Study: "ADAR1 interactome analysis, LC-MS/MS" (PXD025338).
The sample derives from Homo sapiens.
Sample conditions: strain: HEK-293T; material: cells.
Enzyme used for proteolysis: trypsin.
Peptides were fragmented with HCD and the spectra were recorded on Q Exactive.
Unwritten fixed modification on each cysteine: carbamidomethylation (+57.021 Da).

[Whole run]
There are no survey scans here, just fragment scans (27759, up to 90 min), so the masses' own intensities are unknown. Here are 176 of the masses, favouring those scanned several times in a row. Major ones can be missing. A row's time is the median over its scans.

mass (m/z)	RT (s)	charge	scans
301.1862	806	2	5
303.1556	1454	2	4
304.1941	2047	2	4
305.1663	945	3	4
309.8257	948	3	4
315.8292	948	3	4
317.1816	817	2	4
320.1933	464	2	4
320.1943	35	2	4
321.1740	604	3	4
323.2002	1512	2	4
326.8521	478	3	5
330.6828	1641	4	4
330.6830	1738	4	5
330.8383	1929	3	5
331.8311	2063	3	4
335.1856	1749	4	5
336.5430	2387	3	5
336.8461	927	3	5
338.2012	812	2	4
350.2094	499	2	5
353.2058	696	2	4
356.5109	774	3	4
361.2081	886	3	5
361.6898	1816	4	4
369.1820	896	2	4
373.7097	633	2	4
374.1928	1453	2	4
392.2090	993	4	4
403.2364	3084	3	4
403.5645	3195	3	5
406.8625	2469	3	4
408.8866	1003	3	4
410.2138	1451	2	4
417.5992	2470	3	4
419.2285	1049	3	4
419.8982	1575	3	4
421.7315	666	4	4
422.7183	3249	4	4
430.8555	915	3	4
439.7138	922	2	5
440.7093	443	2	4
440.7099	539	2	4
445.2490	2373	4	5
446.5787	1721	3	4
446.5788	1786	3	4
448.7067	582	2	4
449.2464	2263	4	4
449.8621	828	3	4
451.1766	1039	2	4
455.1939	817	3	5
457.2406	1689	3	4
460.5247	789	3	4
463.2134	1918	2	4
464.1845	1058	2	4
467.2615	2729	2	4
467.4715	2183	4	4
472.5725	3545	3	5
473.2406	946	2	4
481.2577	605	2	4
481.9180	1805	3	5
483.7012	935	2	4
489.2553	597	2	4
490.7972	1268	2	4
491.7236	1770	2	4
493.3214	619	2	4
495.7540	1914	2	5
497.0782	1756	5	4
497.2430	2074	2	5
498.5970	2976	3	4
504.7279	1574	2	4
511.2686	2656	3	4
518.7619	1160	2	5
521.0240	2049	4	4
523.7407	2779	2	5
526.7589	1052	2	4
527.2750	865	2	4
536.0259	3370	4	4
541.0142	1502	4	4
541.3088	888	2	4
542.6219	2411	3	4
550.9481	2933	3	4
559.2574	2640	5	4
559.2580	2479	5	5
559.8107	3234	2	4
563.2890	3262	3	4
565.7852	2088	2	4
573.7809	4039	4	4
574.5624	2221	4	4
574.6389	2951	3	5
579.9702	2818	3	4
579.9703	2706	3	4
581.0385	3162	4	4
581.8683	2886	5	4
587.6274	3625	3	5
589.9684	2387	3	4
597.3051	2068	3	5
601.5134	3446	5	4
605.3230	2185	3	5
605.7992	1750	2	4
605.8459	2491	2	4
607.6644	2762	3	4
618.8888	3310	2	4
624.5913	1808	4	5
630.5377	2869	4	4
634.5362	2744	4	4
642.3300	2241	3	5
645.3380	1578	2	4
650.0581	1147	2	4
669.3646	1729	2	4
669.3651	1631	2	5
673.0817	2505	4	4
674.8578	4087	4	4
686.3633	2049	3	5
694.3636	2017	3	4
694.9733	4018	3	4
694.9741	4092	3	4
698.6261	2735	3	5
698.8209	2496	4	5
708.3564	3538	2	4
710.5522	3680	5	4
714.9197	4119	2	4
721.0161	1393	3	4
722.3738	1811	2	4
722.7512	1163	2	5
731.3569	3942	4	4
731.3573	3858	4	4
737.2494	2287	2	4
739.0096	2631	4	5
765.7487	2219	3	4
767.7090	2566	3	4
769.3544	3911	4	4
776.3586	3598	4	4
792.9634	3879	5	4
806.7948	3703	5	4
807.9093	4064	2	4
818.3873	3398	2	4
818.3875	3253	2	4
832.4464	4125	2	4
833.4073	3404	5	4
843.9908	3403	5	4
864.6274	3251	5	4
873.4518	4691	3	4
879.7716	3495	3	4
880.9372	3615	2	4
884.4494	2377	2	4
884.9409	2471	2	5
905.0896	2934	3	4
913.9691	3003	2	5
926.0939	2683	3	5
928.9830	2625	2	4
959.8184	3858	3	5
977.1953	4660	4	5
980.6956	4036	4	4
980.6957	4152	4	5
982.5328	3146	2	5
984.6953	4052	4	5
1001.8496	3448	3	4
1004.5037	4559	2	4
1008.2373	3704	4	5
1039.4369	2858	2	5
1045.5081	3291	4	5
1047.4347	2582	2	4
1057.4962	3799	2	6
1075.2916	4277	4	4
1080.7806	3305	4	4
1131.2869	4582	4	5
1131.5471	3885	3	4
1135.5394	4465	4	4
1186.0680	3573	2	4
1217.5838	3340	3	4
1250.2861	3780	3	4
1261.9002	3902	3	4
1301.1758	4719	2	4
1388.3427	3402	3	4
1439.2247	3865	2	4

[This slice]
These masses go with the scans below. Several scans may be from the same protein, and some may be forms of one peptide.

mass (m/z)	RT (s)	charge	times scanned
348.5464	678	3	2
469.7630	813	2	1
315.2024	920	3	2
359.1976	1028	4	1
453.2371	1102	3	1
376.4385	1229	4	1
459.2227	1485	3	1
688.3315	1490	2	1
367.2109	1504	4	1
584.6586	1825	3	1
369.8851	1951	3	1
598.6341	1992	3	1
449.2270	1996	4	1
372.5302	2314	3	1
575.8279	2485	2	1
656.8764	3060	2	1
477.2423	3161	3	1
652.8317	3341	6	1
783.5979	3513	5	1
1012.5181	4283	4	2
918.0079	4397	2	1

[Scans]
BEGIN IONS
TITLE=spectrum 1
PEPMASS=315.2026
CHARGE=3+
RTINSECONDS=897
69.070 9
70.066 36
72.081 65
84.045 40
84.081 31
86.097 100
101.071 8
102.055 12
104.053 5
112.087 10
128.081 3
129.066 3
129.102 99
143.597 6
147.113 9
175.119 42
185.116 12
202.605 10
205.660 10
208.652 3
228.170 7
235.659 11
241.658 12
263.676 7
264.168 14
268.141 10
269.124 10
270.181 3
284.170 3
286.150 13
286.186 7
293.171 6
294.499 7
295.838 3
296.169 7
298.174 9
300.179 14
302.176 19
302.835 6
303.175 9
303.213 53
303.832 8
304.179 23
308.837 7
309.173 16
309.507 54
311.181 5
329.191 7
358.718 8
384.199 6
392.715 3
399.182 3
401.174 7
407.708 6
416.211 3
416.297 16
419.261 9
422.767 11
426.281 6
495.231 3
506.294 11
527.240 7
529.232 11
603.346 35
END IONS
Ion assignments:
mz,ion
70.066,imm P
72.081,imm V
84.081,imm K-NH3
86.097,imm L/I
129.102,y1-H2O+
147.113,y1+
228.170,b2+
293.171,y6-H2O++
298.174,int(LPS)
302.176,y6++
358.718,y7++
419.261,y4+
422.767,y8++
506.294,y5+
603.346,y6+
Proposed sequence: VKLPSGSKK (confidence 0.85)

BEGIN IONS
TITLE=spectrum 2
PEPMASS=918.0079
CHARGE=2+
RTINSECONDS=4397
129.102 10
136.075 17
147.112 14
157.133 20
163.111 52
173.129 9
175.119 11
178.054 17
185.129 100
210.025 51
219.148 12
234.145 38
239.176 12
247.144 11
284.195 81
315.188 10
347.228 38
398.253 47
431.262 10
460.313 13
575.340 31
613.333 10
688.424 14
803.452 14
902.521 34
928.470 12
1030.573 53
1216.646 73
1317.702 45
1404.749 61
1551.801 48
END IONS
Ion assignments:
mz,ion
129.102,y1-H2O+
147.112,y1+
157.133,a2+
185.129,b2+
219.148,int(VF-CO)
234.145,y2+
247.144,int(VF)
284.195,b3+
347.228,y3+
431.262,b4+
460.313,y4+
575.340,y5+
688.424,y6+
902.521,y8+
1030.573,y9+
1216.646,y10+
1317.702,y11+
1404.749,y12+
1551.801,y13+
Proposed sequence: ALVFSTWQDVLDIISK (confidence 0.90)

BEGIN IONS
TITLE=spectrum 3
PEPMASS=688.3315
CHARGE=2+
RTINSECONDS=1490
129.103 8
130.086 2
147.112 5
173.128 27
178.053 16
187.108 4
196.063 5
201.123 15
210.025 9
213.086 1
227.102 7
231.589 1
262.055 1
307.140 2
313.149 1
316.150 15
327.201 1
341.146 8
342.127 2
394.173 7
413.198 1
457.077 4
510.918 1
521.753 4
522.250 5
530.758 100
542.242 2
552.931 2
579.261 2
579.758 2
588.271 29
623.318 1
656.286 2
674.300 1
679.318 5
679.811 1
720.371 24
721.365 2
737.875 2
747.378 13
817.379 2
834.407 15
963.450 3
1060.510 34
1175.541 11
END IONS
Ion assignments:
mz,ion
129.103,y1-H2O+
130.086,y1-NH3+
147.112,y1+
173.128,a2+
201.123,b2+
213.086,int(DP)
227.102,int(PE)
307.140,y2+
313.149,int(NPT)
316.150,b3+
327.201,int(PTK)
341.146,int(PEN)
342.127,int(DPE)
394.173,y3+
413.198,b4+
521.753,y9-H2O++
522.250,y9-NH3++
530.758,y9++
542.242,b5+
579.261,y10-H2O++
579.758,y10-NH3++
588.271,y10++
623.318,y5+
656.286,b6+
679.318,p-H2O++
679.811,p-NH3++
720.371,y6+
817.379,y7-NH3+
834.407,y7+
963.450,y8+
1060.510,y9+
1175.541,y10+
Proposed sequence: SLDPENPTKSCK (confidence 0.99)

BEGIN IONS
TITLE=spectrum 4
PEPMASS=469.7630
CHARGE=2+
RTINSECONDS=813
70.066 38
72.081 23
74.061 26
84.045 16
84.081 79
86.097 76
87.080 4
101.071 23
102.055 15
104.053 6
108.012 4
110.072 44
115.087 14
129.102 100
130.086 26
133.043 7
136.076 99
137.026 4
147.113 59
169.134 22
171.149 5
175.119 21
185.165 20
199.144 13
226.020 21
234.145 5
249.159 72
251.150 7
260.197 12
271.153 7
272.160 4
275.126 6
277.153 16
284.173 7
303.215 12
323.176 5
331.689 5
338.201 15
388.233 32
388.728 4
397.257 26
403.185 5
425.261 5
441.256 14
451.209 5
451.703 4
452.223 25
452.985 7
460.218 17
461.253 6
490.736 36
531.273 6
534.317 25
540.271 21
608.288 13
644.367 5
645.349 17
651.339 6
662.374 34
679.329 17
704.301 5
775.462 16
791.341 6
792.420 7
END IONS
Ion assignments:
mz,ion
84.045,imm Q-NH3
84.081,imm K-NH3
86.097,imm L/I
101.071,imm Q
110.072,imm H
129.102,y1-H2O+
130.086,y1-NH3+
136.076,imm Y
147.113,y1+
249.159,a2+
251.150,int(HI)
260.197,y2+
275.126,int(HH)
277.153,b2+
323.176,y5-NH3++
331.689,y5++
388.233,y6++
397.257,y3+
403.185,int(QHH)
461.253,p-NH3++
534.317,y4+
645.349,y5-NH3+
651.339,a5+
662.374,y5+
679.329,b5+
775.462,y6+
792.420,b6+
Proposed sequence: YLQHHIK (confidence 0.99)

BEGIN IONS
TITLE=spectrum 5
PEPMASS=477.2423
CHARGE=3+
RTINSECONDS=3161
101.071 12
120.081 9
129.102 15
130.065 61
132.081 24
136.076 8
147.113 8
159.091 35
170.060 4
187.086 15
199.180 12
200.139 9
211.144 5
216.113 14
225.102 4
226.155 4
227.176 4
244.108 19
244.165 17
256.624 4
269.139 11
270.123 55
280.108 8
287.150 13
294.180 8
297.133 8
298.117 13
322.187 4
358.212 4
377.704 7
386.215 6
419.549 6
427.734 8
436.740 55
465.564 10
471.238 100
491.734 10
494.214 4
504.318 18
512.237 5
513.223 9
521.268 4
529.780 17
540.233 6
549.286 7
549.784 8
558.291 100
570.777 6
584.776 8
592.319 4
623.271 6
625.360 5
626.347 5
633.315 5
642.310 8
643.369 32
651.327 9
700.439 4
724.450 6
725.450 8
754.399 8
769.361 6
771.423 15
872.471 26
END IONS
Ion assignments:
mz,ion
101.071,a1+
129.102,y1-H2O+
147.113,y1+
159.091,imm W
216.113,int(WG-CO)
226.155,y2-H2O+
244.108,int(WG)
244.165,y2+
287.150,a2+
297.133,b2-H2O+
298.117,b2-NH3+
322.187,y5++
377.704,y6-NH3++
386.215,y6++
427.734,y7-H2O++
436.740,y7++
471.238,p-H2O+++
491.734,b8-H2O++
521.268,y8-NH3++
529.780,y8++
540.233,b4-H2O+
549.286,y9-H2O++
549.784,y9-H2O++ iso1
558.291,y9++
584.776,b9-H2O++
642.310,b10++
643.369,y5+
651.327,y10++
754.399,y6-NH3+
771.423,y6+
872.471,y7+
Proposed sequence: QWGWTQGRWPK (confidence 0.99)

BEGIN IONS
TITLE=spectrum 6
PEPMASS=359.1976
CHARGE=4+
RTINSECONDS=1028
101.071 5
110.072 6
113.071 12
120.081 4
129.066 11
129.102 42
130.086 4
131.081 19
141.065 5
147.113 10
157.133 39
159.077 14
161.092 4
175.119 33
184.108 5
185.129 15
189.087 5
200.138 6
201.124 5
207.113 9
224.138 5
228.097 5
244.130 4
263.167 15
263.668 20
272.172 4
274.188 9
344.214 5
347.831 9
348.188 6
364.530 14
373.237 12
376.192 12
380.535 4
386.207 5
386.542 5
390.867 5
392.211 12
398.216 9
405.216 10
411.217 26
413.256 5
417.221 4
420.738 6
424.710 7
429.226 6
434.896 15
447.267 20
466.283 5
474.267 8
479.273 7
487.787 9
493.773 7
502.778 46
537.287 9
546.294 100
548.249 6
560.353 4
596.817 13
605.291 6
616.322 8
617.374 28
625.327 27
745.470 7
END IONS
Ion assignments:
mz,ion
101.071,int(AG-CO)
129.066,int(AG)
131.081,int(GT-CO)
141.065,int(GT-H2O)
157.133,a2+
159.077,int(GT)
161.092,int(TS-CO)
175.119,y1+
185.129,b2+
189.087,int(TS)
201.124,int(LS)
224.138,y4++
244.130,int(DK)
364.530,y11+++
373.237,y7++
398.216,y12+++
417.221,y13+++
447.267,y4+
474.267,y9++
493.773,y10-H2O++
502.778,y10++
537.287,y11-H2O++
546.294,y11++
560.353,y5+
596.817,y12++
616.322,y13-H2O++
617.374,y6+
625.327,y13++
745.470,y7+
Proposed sequence: LAGTSGSDKGLSGKR (confidence 0.99)

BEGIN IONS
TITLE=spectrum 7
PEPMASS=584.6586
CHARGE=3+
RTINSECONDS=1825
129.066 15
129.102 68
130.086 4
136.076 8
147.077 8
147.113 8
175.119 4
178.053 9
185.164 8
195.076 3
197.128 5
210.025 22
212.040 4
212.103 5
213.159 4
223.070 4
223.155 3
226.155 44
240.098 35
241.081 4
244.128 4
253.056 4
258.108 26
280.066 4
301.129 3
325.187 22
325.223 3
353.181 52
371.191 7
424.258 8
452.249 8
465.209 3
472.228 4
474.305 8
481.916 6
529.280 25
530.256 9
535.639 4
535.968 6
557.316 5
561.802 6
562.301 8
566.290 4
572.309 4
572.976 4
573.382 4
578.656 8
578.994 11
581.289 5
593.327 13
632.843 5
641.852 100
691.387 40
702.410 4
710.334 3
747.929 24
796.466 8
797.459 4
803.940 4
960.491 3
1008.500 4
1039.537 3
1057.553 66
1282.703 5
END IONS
Ion assignments:
mz,ion
129.102,y1-H2O+
130.086,y1-NH3+
147.113,y1+
185.164,int(IV-CO)
197.128,int(VP)
213.159,int(IV)
226.155,int(PK)
240.098,b2-H2O+
241.081,b2-NH3+
258.108,b2+
325.223,int(VPK)
353.181,b3-H2O+
371.191,b3+
452.249,b4-H2O+
474.305,y4+
529.280,y9++
578.656,p-H2O+++
578.994,p-H2O+++ iso1
581.289,b10-H2O++
593.327,y10++
632.843,y11-H2O++
641.852,y11++
691.387,y12++
702.410,y6+
710.334,int(PKPEEE)
747.929,y13++
960.491,y8+
1039.537,y9-H2O+
1057.553,y9+
1282.703,y11+
Proposed sequence: EQIVPKPEEEVAQKK (confidence 0.99)

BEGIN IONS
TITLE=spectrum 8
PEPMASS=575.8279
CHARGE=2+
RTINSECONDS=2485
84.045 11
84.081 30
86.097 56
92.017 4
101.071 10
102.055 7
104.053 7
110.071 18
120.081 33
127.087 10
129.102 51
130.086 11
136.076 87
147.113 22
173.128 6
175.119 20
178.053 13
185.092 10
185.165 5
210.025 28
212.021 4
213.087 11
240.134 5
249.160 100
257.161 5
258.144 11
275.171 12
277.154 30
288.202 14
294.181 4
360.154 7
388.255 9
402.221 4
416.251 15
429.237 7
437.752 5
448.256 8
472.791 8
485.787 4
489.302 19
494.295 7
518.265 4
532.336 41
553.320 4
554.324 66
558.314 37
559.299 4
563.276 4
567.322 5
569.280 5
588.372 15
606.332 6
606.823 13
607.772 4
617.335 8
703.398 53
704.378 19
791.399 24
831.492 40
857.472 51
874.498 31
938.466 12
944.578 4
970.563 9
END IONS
Ion assignments:
mz,ion
84.045,imm Q-NH3
84.081,imm K-NH3
86.097,imm L/I
101.071,imm Q
129.102,y1-H2O+
130.086,y1-NH3+
136.076,imm Y
147.113,y1+
249.160,a2+
257.161,y2-H2O+
258.144,y2-NH3+
275.171,y2+
277.154,b2+
388.255,y3+
429.237,y7-NH3++
437.752,y7++
448.256,b3+
485.787,y8-NH3++
489.302,y4+
494.295,y8++
588.372,y5+
703.398,y6+
857.472,y7-NH3+
874.498,y7+
970.563,y8-NH3+
Proposed sequence: YLK(+43.01)DVTLQK (confidence 0.90)

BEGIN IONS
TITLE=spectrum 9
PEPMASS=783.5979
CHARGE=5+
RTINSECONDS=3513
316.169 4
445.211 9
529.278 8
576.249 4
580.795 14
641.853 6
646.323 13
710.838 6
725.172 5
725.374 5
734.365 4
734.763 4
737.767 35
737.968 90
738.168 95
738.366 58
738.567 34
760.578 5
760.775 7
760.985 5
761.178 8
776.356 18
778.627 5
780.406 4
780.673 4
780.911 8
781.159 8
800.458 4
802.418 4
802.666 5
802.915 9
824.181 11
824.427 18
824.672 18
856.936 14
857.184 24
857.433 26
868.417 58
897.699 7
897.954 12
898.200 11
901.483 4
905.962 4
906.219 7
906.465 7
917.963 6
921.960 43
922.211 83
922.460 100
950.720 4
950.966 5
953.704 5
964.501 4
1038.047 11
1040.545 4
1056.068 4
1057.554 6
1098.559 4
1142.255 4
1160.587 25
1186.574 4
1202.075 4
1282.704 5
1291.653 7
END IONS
Ion assignments: -
Proposed sequence: unidentified

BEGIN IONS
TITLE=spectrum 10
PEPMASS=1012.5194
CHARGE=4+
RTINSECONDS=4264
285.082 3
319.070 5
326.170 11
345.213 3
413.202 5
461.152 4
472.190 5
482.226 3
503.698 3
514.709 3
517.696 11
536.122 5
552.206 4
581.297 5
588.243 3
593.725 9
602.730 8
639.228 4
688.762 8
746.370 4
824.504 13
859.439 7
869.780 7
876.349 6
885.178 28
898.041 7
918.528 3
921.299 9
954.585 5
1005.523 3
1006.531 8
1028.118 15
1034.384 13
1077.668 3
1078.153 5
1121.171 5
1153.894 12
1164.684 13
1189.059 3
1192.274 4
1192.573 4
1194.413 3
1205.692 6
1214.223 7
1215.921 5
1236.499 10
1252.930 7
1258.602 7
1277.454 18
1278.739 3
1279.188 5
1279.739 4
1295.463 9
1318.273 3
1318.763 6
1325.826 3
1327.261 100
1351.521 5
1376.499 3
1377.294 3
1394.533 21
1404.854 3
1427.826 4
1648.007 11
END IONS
Ion assignments:
mz,ion
319.070,b2+
326.170,int(VPE)
345.213,y3+
413.202,int(PEVS)
461.152,b7++
517.696,b8++
536.122,b4+
639.228,b10-H2O++
688.762,b11-H2O++
824.504,y15++
885.178,y24+++
898.041,y16++
921.299,b7+
954.585,y17++
1028.118,y18++
1034.384,b8+
1121.171,y20++
1164.684,y21++
1194.413,b9+
1205.692,y22-NH3++
1214.223,y22++
1277.454,b10-H2O+
1278.739,y23++
1295.463,b10+
1318.763,y24-NH3++
1327.261,y24++
1394.533,b11+
1648.007,y15+
Proposed sequence: (+43.01)-DCGCKPCICTVPEVSSVFIFPPKPKDVLTITLTPK (confidence 0.85)

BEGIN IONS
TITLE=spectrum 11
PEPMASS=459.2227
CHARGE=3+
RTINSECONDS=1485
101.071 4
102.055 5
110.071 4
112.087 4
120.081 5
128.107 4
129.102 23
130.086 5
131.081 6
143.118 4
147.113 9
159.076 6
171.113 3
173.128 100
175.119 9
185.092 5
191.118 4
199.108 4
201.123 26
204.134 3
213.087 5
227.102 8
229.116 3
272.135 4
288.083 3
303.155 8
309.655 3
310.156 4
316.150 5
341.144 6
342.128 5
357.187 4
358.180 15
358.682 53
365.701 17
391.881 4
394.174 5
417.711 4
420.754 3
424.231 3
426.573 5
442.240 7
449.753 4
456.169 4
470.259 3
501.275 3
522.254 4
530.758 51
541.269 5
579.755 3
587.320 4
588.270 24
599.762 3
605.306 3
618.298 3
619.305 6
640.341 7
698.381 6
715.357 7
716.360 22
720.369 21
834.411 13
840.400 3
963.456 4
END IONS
The same neutral mass as scan 3, in a different charge state and at about the same time. Shared peaks include scan 3's b3+, y1+, y3+, y6+, y7+, y8+, y9++ and y10++.
Ion assignments:
mz,ion
102.055,imm E
129.102,y1-H2O+
130.086,y1-NH3+
147.113,y1+
171.113,int(PT-CO)
173.128,a2+
185.092,int(DP-CO)
199.108,int(PT)
201.123,b2+
213.087,int(DP)
227.102,int(PE)
229.116,int(LD)
303.155,y5-H2O++
316.150,b3+
341.144,int(PEN)
342.128,int(DPE)
394.174,y3+
417.711,y7++
456.169,int(DPEN)
530.758,y9++
579.755,y10-NH3++
588.270,y10++
605.306,y5-H2O+
720.369,y6+
834.411,y7+
963.456,y8+
Proposed sequence: SLDPENPTKSCK (confidence 0.99)

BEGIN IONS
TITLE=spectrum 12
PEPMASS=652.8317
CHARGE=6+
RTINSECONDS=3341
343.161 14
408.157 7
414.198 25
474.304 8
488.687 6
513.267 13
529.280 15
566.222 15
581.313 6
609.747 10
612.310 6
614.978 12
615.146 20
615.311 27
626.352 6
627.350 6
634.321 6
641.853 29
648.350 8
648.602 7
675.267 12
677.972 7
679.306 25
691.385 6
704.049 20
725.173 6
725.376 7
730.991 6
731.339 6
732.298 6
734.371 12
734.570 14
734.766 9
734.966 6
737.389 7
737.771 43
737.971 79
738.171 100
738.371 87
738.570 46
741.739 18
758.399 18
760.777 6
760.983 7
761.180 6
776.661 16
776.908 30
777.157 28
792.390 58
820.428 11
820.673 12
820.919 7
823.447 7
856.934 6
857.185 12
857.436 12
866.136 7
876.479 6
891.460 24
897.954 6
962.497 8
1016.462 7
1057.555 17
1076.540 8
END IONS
Relative to scan 7, this peptide measures about 2159.99 Da heavier. Shared peaks include that scan's y4+, y9+, y9++, y11++ and y12++.
Ion assignments:
mz,ion
474.304,y4+
529.280,y9++
614.978,y31^6
615.146,y31^6 iso1
615.311,y31^6 iso2
627.350,y16+++
641.853,y11++
691.385,y12++
704.049,y18+++
741.739,y19+++
876.479,y15++
1057.555,y9+
Proposed sequence: INPYMSSPCHIEM(+15.99)ILTEKEQIVPKPEEEVAQKK (confidence 0.55); else INPYM(+15.99)SSPCHIEMILTEKEQIVPKPEEEVAQKK (confidence 0.35)
Probable second peptide in the scan: DINAVLIDM(+15.99)ER, charge 2, m/z 652.83; its peaks: b3+ 343.161, b4+ 414.198, b5+ 513.267, y4+ 566.222, b6+ 626.352, y5+ 679.306, y6+ 792.390, y7+ 891.460, y8+ 962.497, y9+ 1076.540

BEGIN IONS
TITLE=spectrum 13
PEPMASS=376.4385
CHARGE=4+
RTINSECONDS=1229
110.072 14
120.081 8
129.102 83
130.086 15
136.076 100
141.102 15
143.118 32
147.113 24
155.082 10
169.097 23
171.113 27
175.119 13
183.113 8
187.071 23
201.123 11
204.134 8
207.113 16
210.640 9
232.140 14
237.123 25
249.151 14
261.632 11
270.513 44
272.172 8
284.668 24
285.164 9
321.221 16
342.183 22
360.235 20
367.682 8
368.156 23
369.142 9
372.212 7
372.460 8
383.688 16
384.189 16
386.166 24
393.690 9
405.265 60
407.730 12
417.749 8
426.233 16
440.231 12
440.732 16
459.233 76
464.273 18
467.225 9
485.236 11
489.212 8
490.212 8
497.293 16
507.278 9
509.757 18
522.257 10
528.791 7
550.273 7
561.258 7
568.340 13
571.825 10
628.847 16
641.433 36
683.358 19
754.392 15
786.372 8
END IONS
Ion assignments:
mz,ion
110.072,imm H
136.076,imm Y
175.119,y1+
232.140,y2+
249.151,y4++
284.668,y5++
342.183,y6++
360.235,y3+
368.156,b4-H2O+
369.142,b4-NH3+
386.166,b4+
459.233,y8++
467.225,b5-H2O+
485.236,b5+
497.293,y4+
509.757,y9++
683.358,y6+
754.392,y7+
Proposed sequence: QAGEVTYADAHKGR (confidence 0.99)

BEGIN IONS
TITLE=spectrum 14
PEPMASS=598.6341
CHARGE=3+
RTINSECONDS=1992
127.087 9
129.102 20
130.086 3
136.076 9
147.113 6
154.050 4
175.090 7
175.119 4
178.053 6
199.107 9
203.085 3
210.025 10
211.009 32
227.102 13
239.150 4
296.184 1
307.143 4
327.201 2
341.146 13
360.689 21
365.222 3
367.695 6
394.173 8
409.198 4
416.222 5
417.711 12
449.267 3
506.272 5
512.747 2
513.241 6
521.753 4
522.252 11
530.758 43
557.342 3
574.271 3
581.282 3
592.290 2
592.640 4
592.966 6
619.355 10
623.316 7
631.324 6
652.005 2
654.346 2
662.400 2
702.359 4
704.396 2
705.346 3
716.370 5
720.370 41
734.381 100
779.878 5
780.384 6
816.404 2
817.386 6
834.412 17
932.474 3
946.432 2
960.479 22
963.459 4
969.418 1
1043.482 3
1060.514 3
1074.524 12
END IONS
Relative to scan 3, this peptide measures about 418.23 Da heavier. Recurring here: scan 3's y2+, y3+, y5+, y6+, y7+, y8+, y9+ and y9++. Shifted by that mass: that scan's b2+ to 619.355 (b5+ here), b3+ to 734.381 (b6+ here), b5+ to 960.479 (b8+ here), b6+ to 1074.524 (b9+ here).
Ion assignments:
mz,ion
129.102,y1-H2O+
130.086,y1-NH3+
136.076,imm Y
147.113,y1+
199.107,int(PT)
227.102,int(PE)
239.150,b2-NH3+
307.143,y2+
327.201,int(PTK)
341.146,int(PEN)
360.689,y6++
367.695,b6++
394.173,y3+
409.198,y7-NH3++
416.222,b7++
417.711,y7++
506.272,b4+
521.753,y9-H2O++
530.758,y9++
619.355,b5+
623.316,y5+
702.359,y6-H2O+
716.370,b6-H2O+
720.370,y6+
734.381,b6+
816.404,y7-H2O+
817.386,y7-NH3+
834.412,y7+
946.432,y8-NH3+
960.479,b8+
963.459,y8+
1043.482,y9-NH3+
1060.514,y9+
1074.524,b9+
Proposed sequence: VRYSLDPENPTKSCK (confidence 0.99)

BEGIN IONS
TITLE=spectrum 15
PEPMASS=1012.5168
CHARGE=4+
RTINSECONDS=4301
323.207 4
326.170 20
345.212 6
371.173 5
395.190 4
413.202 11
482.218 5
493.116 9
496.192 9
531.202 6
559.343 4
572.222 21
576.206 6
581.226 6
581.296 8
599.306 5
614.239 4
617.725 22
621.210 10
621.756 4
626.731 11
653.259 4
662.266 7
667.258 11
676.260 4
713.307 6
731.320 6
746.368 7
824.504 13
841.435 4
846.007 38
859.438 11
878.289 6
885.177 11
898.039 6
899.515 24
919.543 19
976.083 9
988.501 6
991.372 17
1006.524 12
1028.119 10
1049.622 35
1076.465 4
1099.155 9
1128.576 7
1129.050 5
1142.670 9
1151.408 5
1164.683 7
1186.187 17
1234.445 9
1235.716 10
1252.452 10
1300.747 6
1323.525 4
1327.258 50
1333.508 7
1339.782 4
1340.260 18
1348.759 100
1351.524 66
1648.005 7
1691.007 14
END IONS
Ion assignments:
mz,ion
326.170,int(VPE)
345.212,y3+
371.173,int(PCI)
413.202,int(PEVS)
493.116,b4+
496.192,b8++
531.202,int(PCIC)
559.343,y5+
576.206,b9++
599.306,int(PEVSSV)
617.725,b10-H2O++
621.210,b5+
626.731,b10++
667.258,b11-H2O++
676.260,b11++
731.320,int(PCICTV)
846.007,y15++
878.289,b7+
899.515,y24+++
919.543,y16++
976.083,y17++
991.372,b8+
1049.622,y18++
1099.155,y19++
1142.670,y20++
1151.408,b9+
1186.187,y21++
1234.445,b10-H2O+
1235.716,y22++
1252.452,b10+
1323.525,a11+
1333.508,b11-H2O+
1340.260,y24-NH3++
1348.759,y24++
1351.524,b11+
1691.007,y15+
Proposed sequence: DCGCKPCICTVPEVSSVFIFPPK(+43.01)PKDVLTITLTPK (confidence 0.55); else DCGCKPCICTVPEVSSVFIFPPKPK(+43.01)DVLTITLTPK (confidence 0.25)

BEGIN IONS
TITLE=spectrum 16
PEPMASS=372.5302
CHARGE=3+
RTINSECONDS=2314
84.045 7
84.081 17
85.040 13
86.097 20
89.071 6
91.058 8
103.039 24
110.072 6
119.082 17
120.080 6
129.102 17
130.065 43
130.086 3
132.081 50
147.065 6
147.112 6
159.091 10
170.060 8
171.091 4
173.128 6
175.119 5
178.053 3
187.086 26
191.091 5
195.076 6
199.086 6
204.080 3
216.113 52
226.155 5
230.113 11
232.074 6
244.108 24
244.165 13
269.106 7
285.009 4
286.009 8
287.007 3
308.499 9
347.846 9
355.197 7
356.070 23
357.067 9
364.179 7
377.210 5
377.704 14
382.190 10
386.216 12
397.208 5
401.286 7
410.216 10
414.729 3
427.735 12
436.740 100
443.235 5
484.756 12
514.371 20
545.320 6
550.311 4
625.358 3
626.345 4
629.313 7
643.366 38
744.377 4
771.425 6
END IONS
Against scan 5, the neutral mass is about 314.14 Da lighter. Recurring here: scan 5's y1+, y2+, y5+, y6+, y6++ and y7++.
Ion assignments:
mz,ion
84.045,imm Q-NH3
84.081,imm K-NH3
129.102,y1-H2O+
130.086,y1-NH3+
147.112,y1+
159.091,imm W
216.113,a2+
226.155,y2-H2O+
244.108,b2+
244.165,y2+
377.704,y6-NH3++
386.216,y6++
427.735,y7-H2O++
436.740,y7++
443.235,int(TQGR)
626.345,y5-NH3+
643.366,y5+
771.425,y6+
Proposed sequence: GWTQGRWPK (confidence 0.99)

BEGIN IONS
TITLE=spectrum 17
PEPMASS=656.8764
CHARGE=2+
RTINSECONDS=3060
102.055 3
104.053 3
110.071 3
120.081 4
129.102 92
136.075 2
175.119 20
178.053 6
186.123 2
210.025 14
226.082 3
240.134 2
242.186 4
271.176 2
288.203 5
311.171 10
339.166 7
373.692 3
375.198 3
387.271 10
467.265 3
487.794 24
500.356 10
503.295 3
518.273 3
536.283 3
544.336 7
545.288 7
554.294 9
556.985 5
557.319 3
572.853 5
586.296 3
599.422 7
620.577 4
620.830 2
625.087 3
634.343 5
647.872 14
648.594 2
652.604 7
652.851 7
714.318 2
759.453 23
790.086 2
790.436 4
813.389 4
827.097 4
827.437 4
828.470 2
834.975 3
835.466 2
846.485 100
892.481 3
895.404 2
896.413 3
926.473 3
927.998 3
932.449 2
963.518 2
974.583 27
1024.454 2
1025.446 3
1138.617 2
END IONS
Ion assignments:
mz,ion
175.119,y1+
271.176,y2-NH3+
288.203,y2+
311.171,b4-H2O+
387.271,y3+
500.356,y4+
536.283,b6-H2O+
554.294,b6+
599.422,y5+
647.872,p-H2O++
714.318,b7+
759.453,y6+
813.389,b8+
926.473,b9+
1138.617,b11+
Proposed sequence: ASGLQPCVIVIR (confidence 0.98)

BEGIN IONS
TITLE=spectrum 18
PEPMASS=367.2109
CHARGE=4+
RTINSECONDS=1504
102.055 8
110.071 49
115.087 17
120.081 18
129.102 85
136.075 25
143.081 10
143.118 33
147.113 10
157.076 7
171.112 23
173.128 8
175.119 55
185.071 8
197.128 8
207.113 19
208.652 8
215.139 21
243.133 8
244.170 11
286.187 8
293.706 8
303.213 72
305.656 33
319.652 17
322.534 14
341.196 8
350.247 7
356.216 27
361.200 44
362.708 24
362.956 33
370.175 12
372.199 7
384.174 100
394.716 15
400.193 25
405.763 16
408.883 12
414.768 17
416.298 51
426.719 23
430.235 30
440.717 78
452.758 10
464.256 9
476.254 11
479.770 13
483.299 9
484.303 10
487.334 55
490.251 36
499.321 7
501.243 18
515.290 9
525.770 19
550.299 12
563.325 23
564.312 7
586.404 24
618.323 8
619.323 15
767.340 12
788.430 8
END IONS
Ion assignments:
mz,ion
102.055,imm E
110.071,imm H
143.118,int(VA-CO)
171.112,int(VA)
175.119,y1+
208.652,y3++
215.139,int(EI-CO)
243.133,int(EI)
244.170,y4++
286.187,y2-NH3+
293.706,y5++
303.213,y2+
319.652,b5++
322.534,y8+++
350.247,y6++
356.216,y9+++
362.708,p-H2O++++
362.956,p-NH3++++
372.199,a3+
384.174,b6++
400.193,b3+
405.763,y7-H2O++
414.768,y7++
416.298,y3+
440.717,b7++
483.299,y8++
487.334,y4+
490.251,b8++
501.243,b4+
525.770,b9++
586.404,y5+
767.340,b6+
Proposed sequence: NRETHEIVALKR (confidence 0.99)

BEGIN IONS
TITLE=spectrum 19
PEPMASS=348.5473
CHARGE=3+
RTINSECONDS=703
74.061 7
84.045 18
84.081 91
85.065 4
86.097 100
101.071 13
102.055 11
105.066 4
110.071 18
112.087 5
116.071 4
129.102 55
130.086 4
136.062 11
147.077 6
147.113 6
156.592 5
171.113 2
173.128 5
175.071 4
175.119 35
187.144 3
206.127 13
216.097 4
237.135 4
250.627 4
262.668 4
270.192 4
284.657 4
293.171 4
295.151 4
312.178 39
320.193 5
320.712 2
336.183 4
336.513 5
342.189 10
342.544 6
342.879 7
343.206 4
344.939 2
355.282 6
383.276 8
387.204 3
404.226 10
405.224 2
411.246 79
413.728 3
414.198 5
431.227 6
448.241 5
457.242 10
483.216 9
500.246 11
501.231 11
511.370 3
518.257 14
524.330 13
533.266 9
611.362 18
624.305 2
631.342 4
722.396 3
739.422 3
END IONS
Ion assignments:
mz,ion
74.061,imm T
84.045,imm E-H2O
84.081,imm K-NH3
86.097,imm L/I
101.071,imm Q
102.055,imm E
112.087,imm R-NH3
175.119,y1+
270.192,b2+
320.712,b5++
342.544,p-H2O+++
342.879,p-H2O+++ iso1
355.282,a3+
383.276,b3+
404.226,y3+
511.370,b4+
533.266,y4+
Proposed sequence: RIIKETQR (confidence 0.45)

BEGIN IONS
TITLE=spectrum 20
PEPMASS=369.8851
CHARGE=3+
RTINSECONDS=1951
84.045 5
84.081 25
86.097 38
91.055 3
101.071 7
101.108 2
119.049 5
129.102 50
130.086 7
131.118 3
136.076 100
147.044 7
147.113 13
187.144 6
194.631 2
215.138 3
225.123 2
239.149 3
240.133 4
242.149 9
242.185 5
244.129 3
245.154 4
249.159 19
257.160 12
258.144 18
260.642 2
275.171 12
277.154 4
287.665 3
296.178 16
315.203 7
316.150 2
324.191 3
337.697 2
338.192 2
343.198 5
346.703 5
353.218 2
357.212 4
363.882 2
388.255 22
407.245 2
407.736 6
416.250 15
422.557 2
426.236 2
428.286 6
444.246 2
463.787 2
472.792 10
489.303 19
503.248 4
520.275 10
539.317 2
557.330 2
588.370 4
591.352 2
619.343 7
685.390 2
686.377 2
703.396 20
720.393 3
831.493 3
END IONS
Relative to scan 8, the neutral mass is about 43.01 Da lighter. Recurring here: that scan's b2+, y1+, y2+, y3+, y4+, y5+ and y6+. Shifted by that mass, divided by the ion's charge: that scan's y7+ to 831.493, y7++ to 416.250, y8++ to 472.792.
Ion assignments:
mz,ion
84.045,imm Q-NH3
84.081,imm K-NH3
86.097,imm L/I
101.071,imm Q
101.108,imm K
129.102,y1-H2O+
130.086,y1-NH3+
136.076,imm Y
147.113,y1+
187.144,int(TL-CO)
194.631,y3++
215.138,int(TL)
242.149,int(LQ)
242.185,int(LK)
244.129,int(KD)
245.154,y4++
249.159,a2+
257.160,y2-H2O+
258.144,y2-NH3+
260.642,b4++
275.171,y2+
277.154,b2+
316.150,int(DVT)
343.198,y6-H2O++
357.212,int(LKD)
363.882,p-H2O+++
388.255,y3+
407.245,y7-H2O++
407.736,y7-NH3++
416.250,y7++
444.246,int(KDVT)
463.787,y8-H2O++
472.792,y8++
489.303,y4+
503.248,b4-NH3+
520.275,b4+
588.370,y5+
591.352,a5+
619.343,b5+
685.390,y6-H2O+
686.377,y6-NH3+
703.396,y6+
720.393,b6+
831.493,y7+
Proposed sequence: YLKDVTLQK (confidence 0.99)

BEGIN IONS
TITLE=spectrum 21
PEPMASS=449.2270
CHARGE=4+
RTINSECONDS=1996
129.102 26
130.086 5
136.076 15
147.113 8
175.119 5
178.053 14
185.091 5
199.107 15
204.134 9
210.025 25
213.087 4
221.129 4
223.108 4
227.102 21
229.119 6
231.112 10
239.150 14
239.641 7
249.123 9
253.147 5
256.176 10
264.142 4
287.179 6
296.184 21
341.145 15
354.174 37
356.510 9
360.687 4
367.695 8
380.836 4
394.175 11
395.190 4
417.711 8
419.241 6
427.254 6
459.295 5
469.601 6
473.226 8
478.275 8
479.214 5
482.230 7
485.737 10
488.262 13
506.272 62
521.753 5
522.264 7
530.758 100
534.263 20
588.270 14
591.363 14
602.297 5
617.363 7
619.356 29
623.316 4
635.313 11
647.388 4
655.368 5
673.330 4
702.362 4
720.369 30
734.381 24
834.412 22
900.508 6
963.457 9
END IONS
Same neutral mass as scan 14, in a different charge state and at about the same time. Recurring here: scan 14's y3+, y5+, y6+, y6++, y7+, y7++, y8+ and y9++.
Ion assignments:
mz,ion
129.102,y1-H2O+
130.086,y1-NH3+
136.076,imm Y
147.113,y1+
185.091,int(DP-CO)
199.107,int(PT)
213.087,int(DP)
227.102,int(PE)
229.119,int(LD)
239.150,b2-NH3+
256.176,b2+
341.145,int(PEN)
354.174,y9+++
360.687,y6++
367.695,b6++
394.175,y3+
417.711,y7++
419.241,b3+
473.226,y8-H2O++
478.275,a4+
479.214,int(YSLD)
482.230,y8++
488.262,b4-H2O+
506.272,b4+
521.753,y9-H2O++
522.264,y4+
530.758,y9++
588.270,y10++
591.363,a5+
619.356,b5+
623.316,y5+
702.362,y6-H2O+
720.369,y6+
734.381,b6+
834.412,y7+
963.457,y8+
Proposed sequence: VRYSLDPENPTKSCK (confidence 0.99)

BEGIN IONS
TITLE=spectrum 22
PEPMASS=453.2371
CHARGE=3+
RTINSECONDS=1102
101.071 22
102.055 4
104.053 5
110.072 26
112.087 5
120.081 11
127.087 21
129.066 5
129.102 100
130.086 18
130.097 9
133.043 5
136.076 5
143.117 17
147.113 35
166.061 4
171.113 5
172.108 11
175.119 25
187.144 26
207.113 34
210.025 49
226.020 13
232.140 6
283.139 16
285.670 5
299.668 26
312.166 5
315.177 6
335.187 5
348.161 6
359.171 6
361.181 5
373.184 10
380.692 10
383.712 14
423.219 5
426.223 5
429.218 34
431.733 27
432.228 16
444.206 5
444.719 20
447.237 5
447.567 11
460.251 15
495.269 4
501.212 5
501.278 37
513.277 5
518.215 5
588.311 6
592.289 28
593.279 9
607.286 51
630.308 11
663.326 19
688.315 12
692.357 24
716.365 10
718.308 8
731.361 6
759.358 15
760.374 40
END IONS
Ion assignments:
mz,ion
102.055,imm E
112.087,imm R-NH3
133.043,imm C(cam)
175.119,y1+
299.668,b5++
373.184,b3+
380.692,y7++
383.712,b7++
429.218,y8++
447.237,p-H2O+++
447.567,p-NH3+++
501.278,b4+
592.289,y5+
663.326,y6+
760.374,y7+
Proposed sequence: RSEKPPAGSICR (confidence 0.99)

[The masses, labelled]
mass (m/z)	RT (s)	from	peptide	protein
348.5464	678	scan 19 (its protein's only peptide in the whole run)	RIIKETQR (only a guess)	UBE2N (or a close relative), if the peptide is right (rests on one peptide)
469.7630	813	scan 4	YLQHHIK	ZFP91
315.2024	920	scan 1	VKLPSGSKK	RPL8
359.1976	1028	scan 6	LAGTSGSDKGLSGKR	THYN1
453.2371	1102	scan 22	RSEKPPAGSICR	RRP1
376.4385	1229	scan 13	QAGEVTYADAHKGR	SRSF4
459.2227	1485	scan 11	SLDPENPTKSCK	RPL17
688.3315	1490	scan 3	SLDPENPTKSCK	RPL17
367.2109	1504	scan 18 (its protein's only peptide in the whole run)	NRETHEIVALKR	CDK5 (rests on one peptide)
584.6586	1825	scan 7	EQIVPKPEEEVAQKK	RPL17
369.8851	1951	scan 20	YLKDVTLQK	RPL17
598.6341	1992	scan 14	VRYSLDPENPTKSCK	RPL17
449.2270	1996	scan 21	VRYSLDPENPTKSCK	RPL17
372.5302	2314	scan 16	GWTQGRWPK	RPL17
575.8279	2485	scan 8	YLK(+43.01)DVTLQK	RPL17
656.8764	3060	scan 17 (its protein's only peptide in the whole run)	ASGLQPCVIVIR	ZFR2 (rests on one peptide)
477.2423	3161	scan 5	QWGWTQGRWPK	RPL17
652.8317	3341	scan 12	INPYMSSPCHIEM(+15.99)ILTEKEQIVPKPEEEVAQKK (site uncertain)	RPL17
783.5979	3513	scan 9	unassigned	-
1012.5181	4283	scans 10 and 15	(+43.01)-DCGCKPCICTVPEVSSVFIFPPKPKDVLTITLTPK	-
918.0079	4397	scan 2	ALVFSTWQDVLDIISK	SHPRH

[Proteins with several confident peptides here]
- Scans 3, 5, 7, 8, 11, 12, 14, 16, 20 and 21: 7 peptides of Large ribosomal subunit protein uL22 (RPL17, P18621). These scans cover residues 2-16, 47-55, 75-85 and 136-168 of its 184 residues.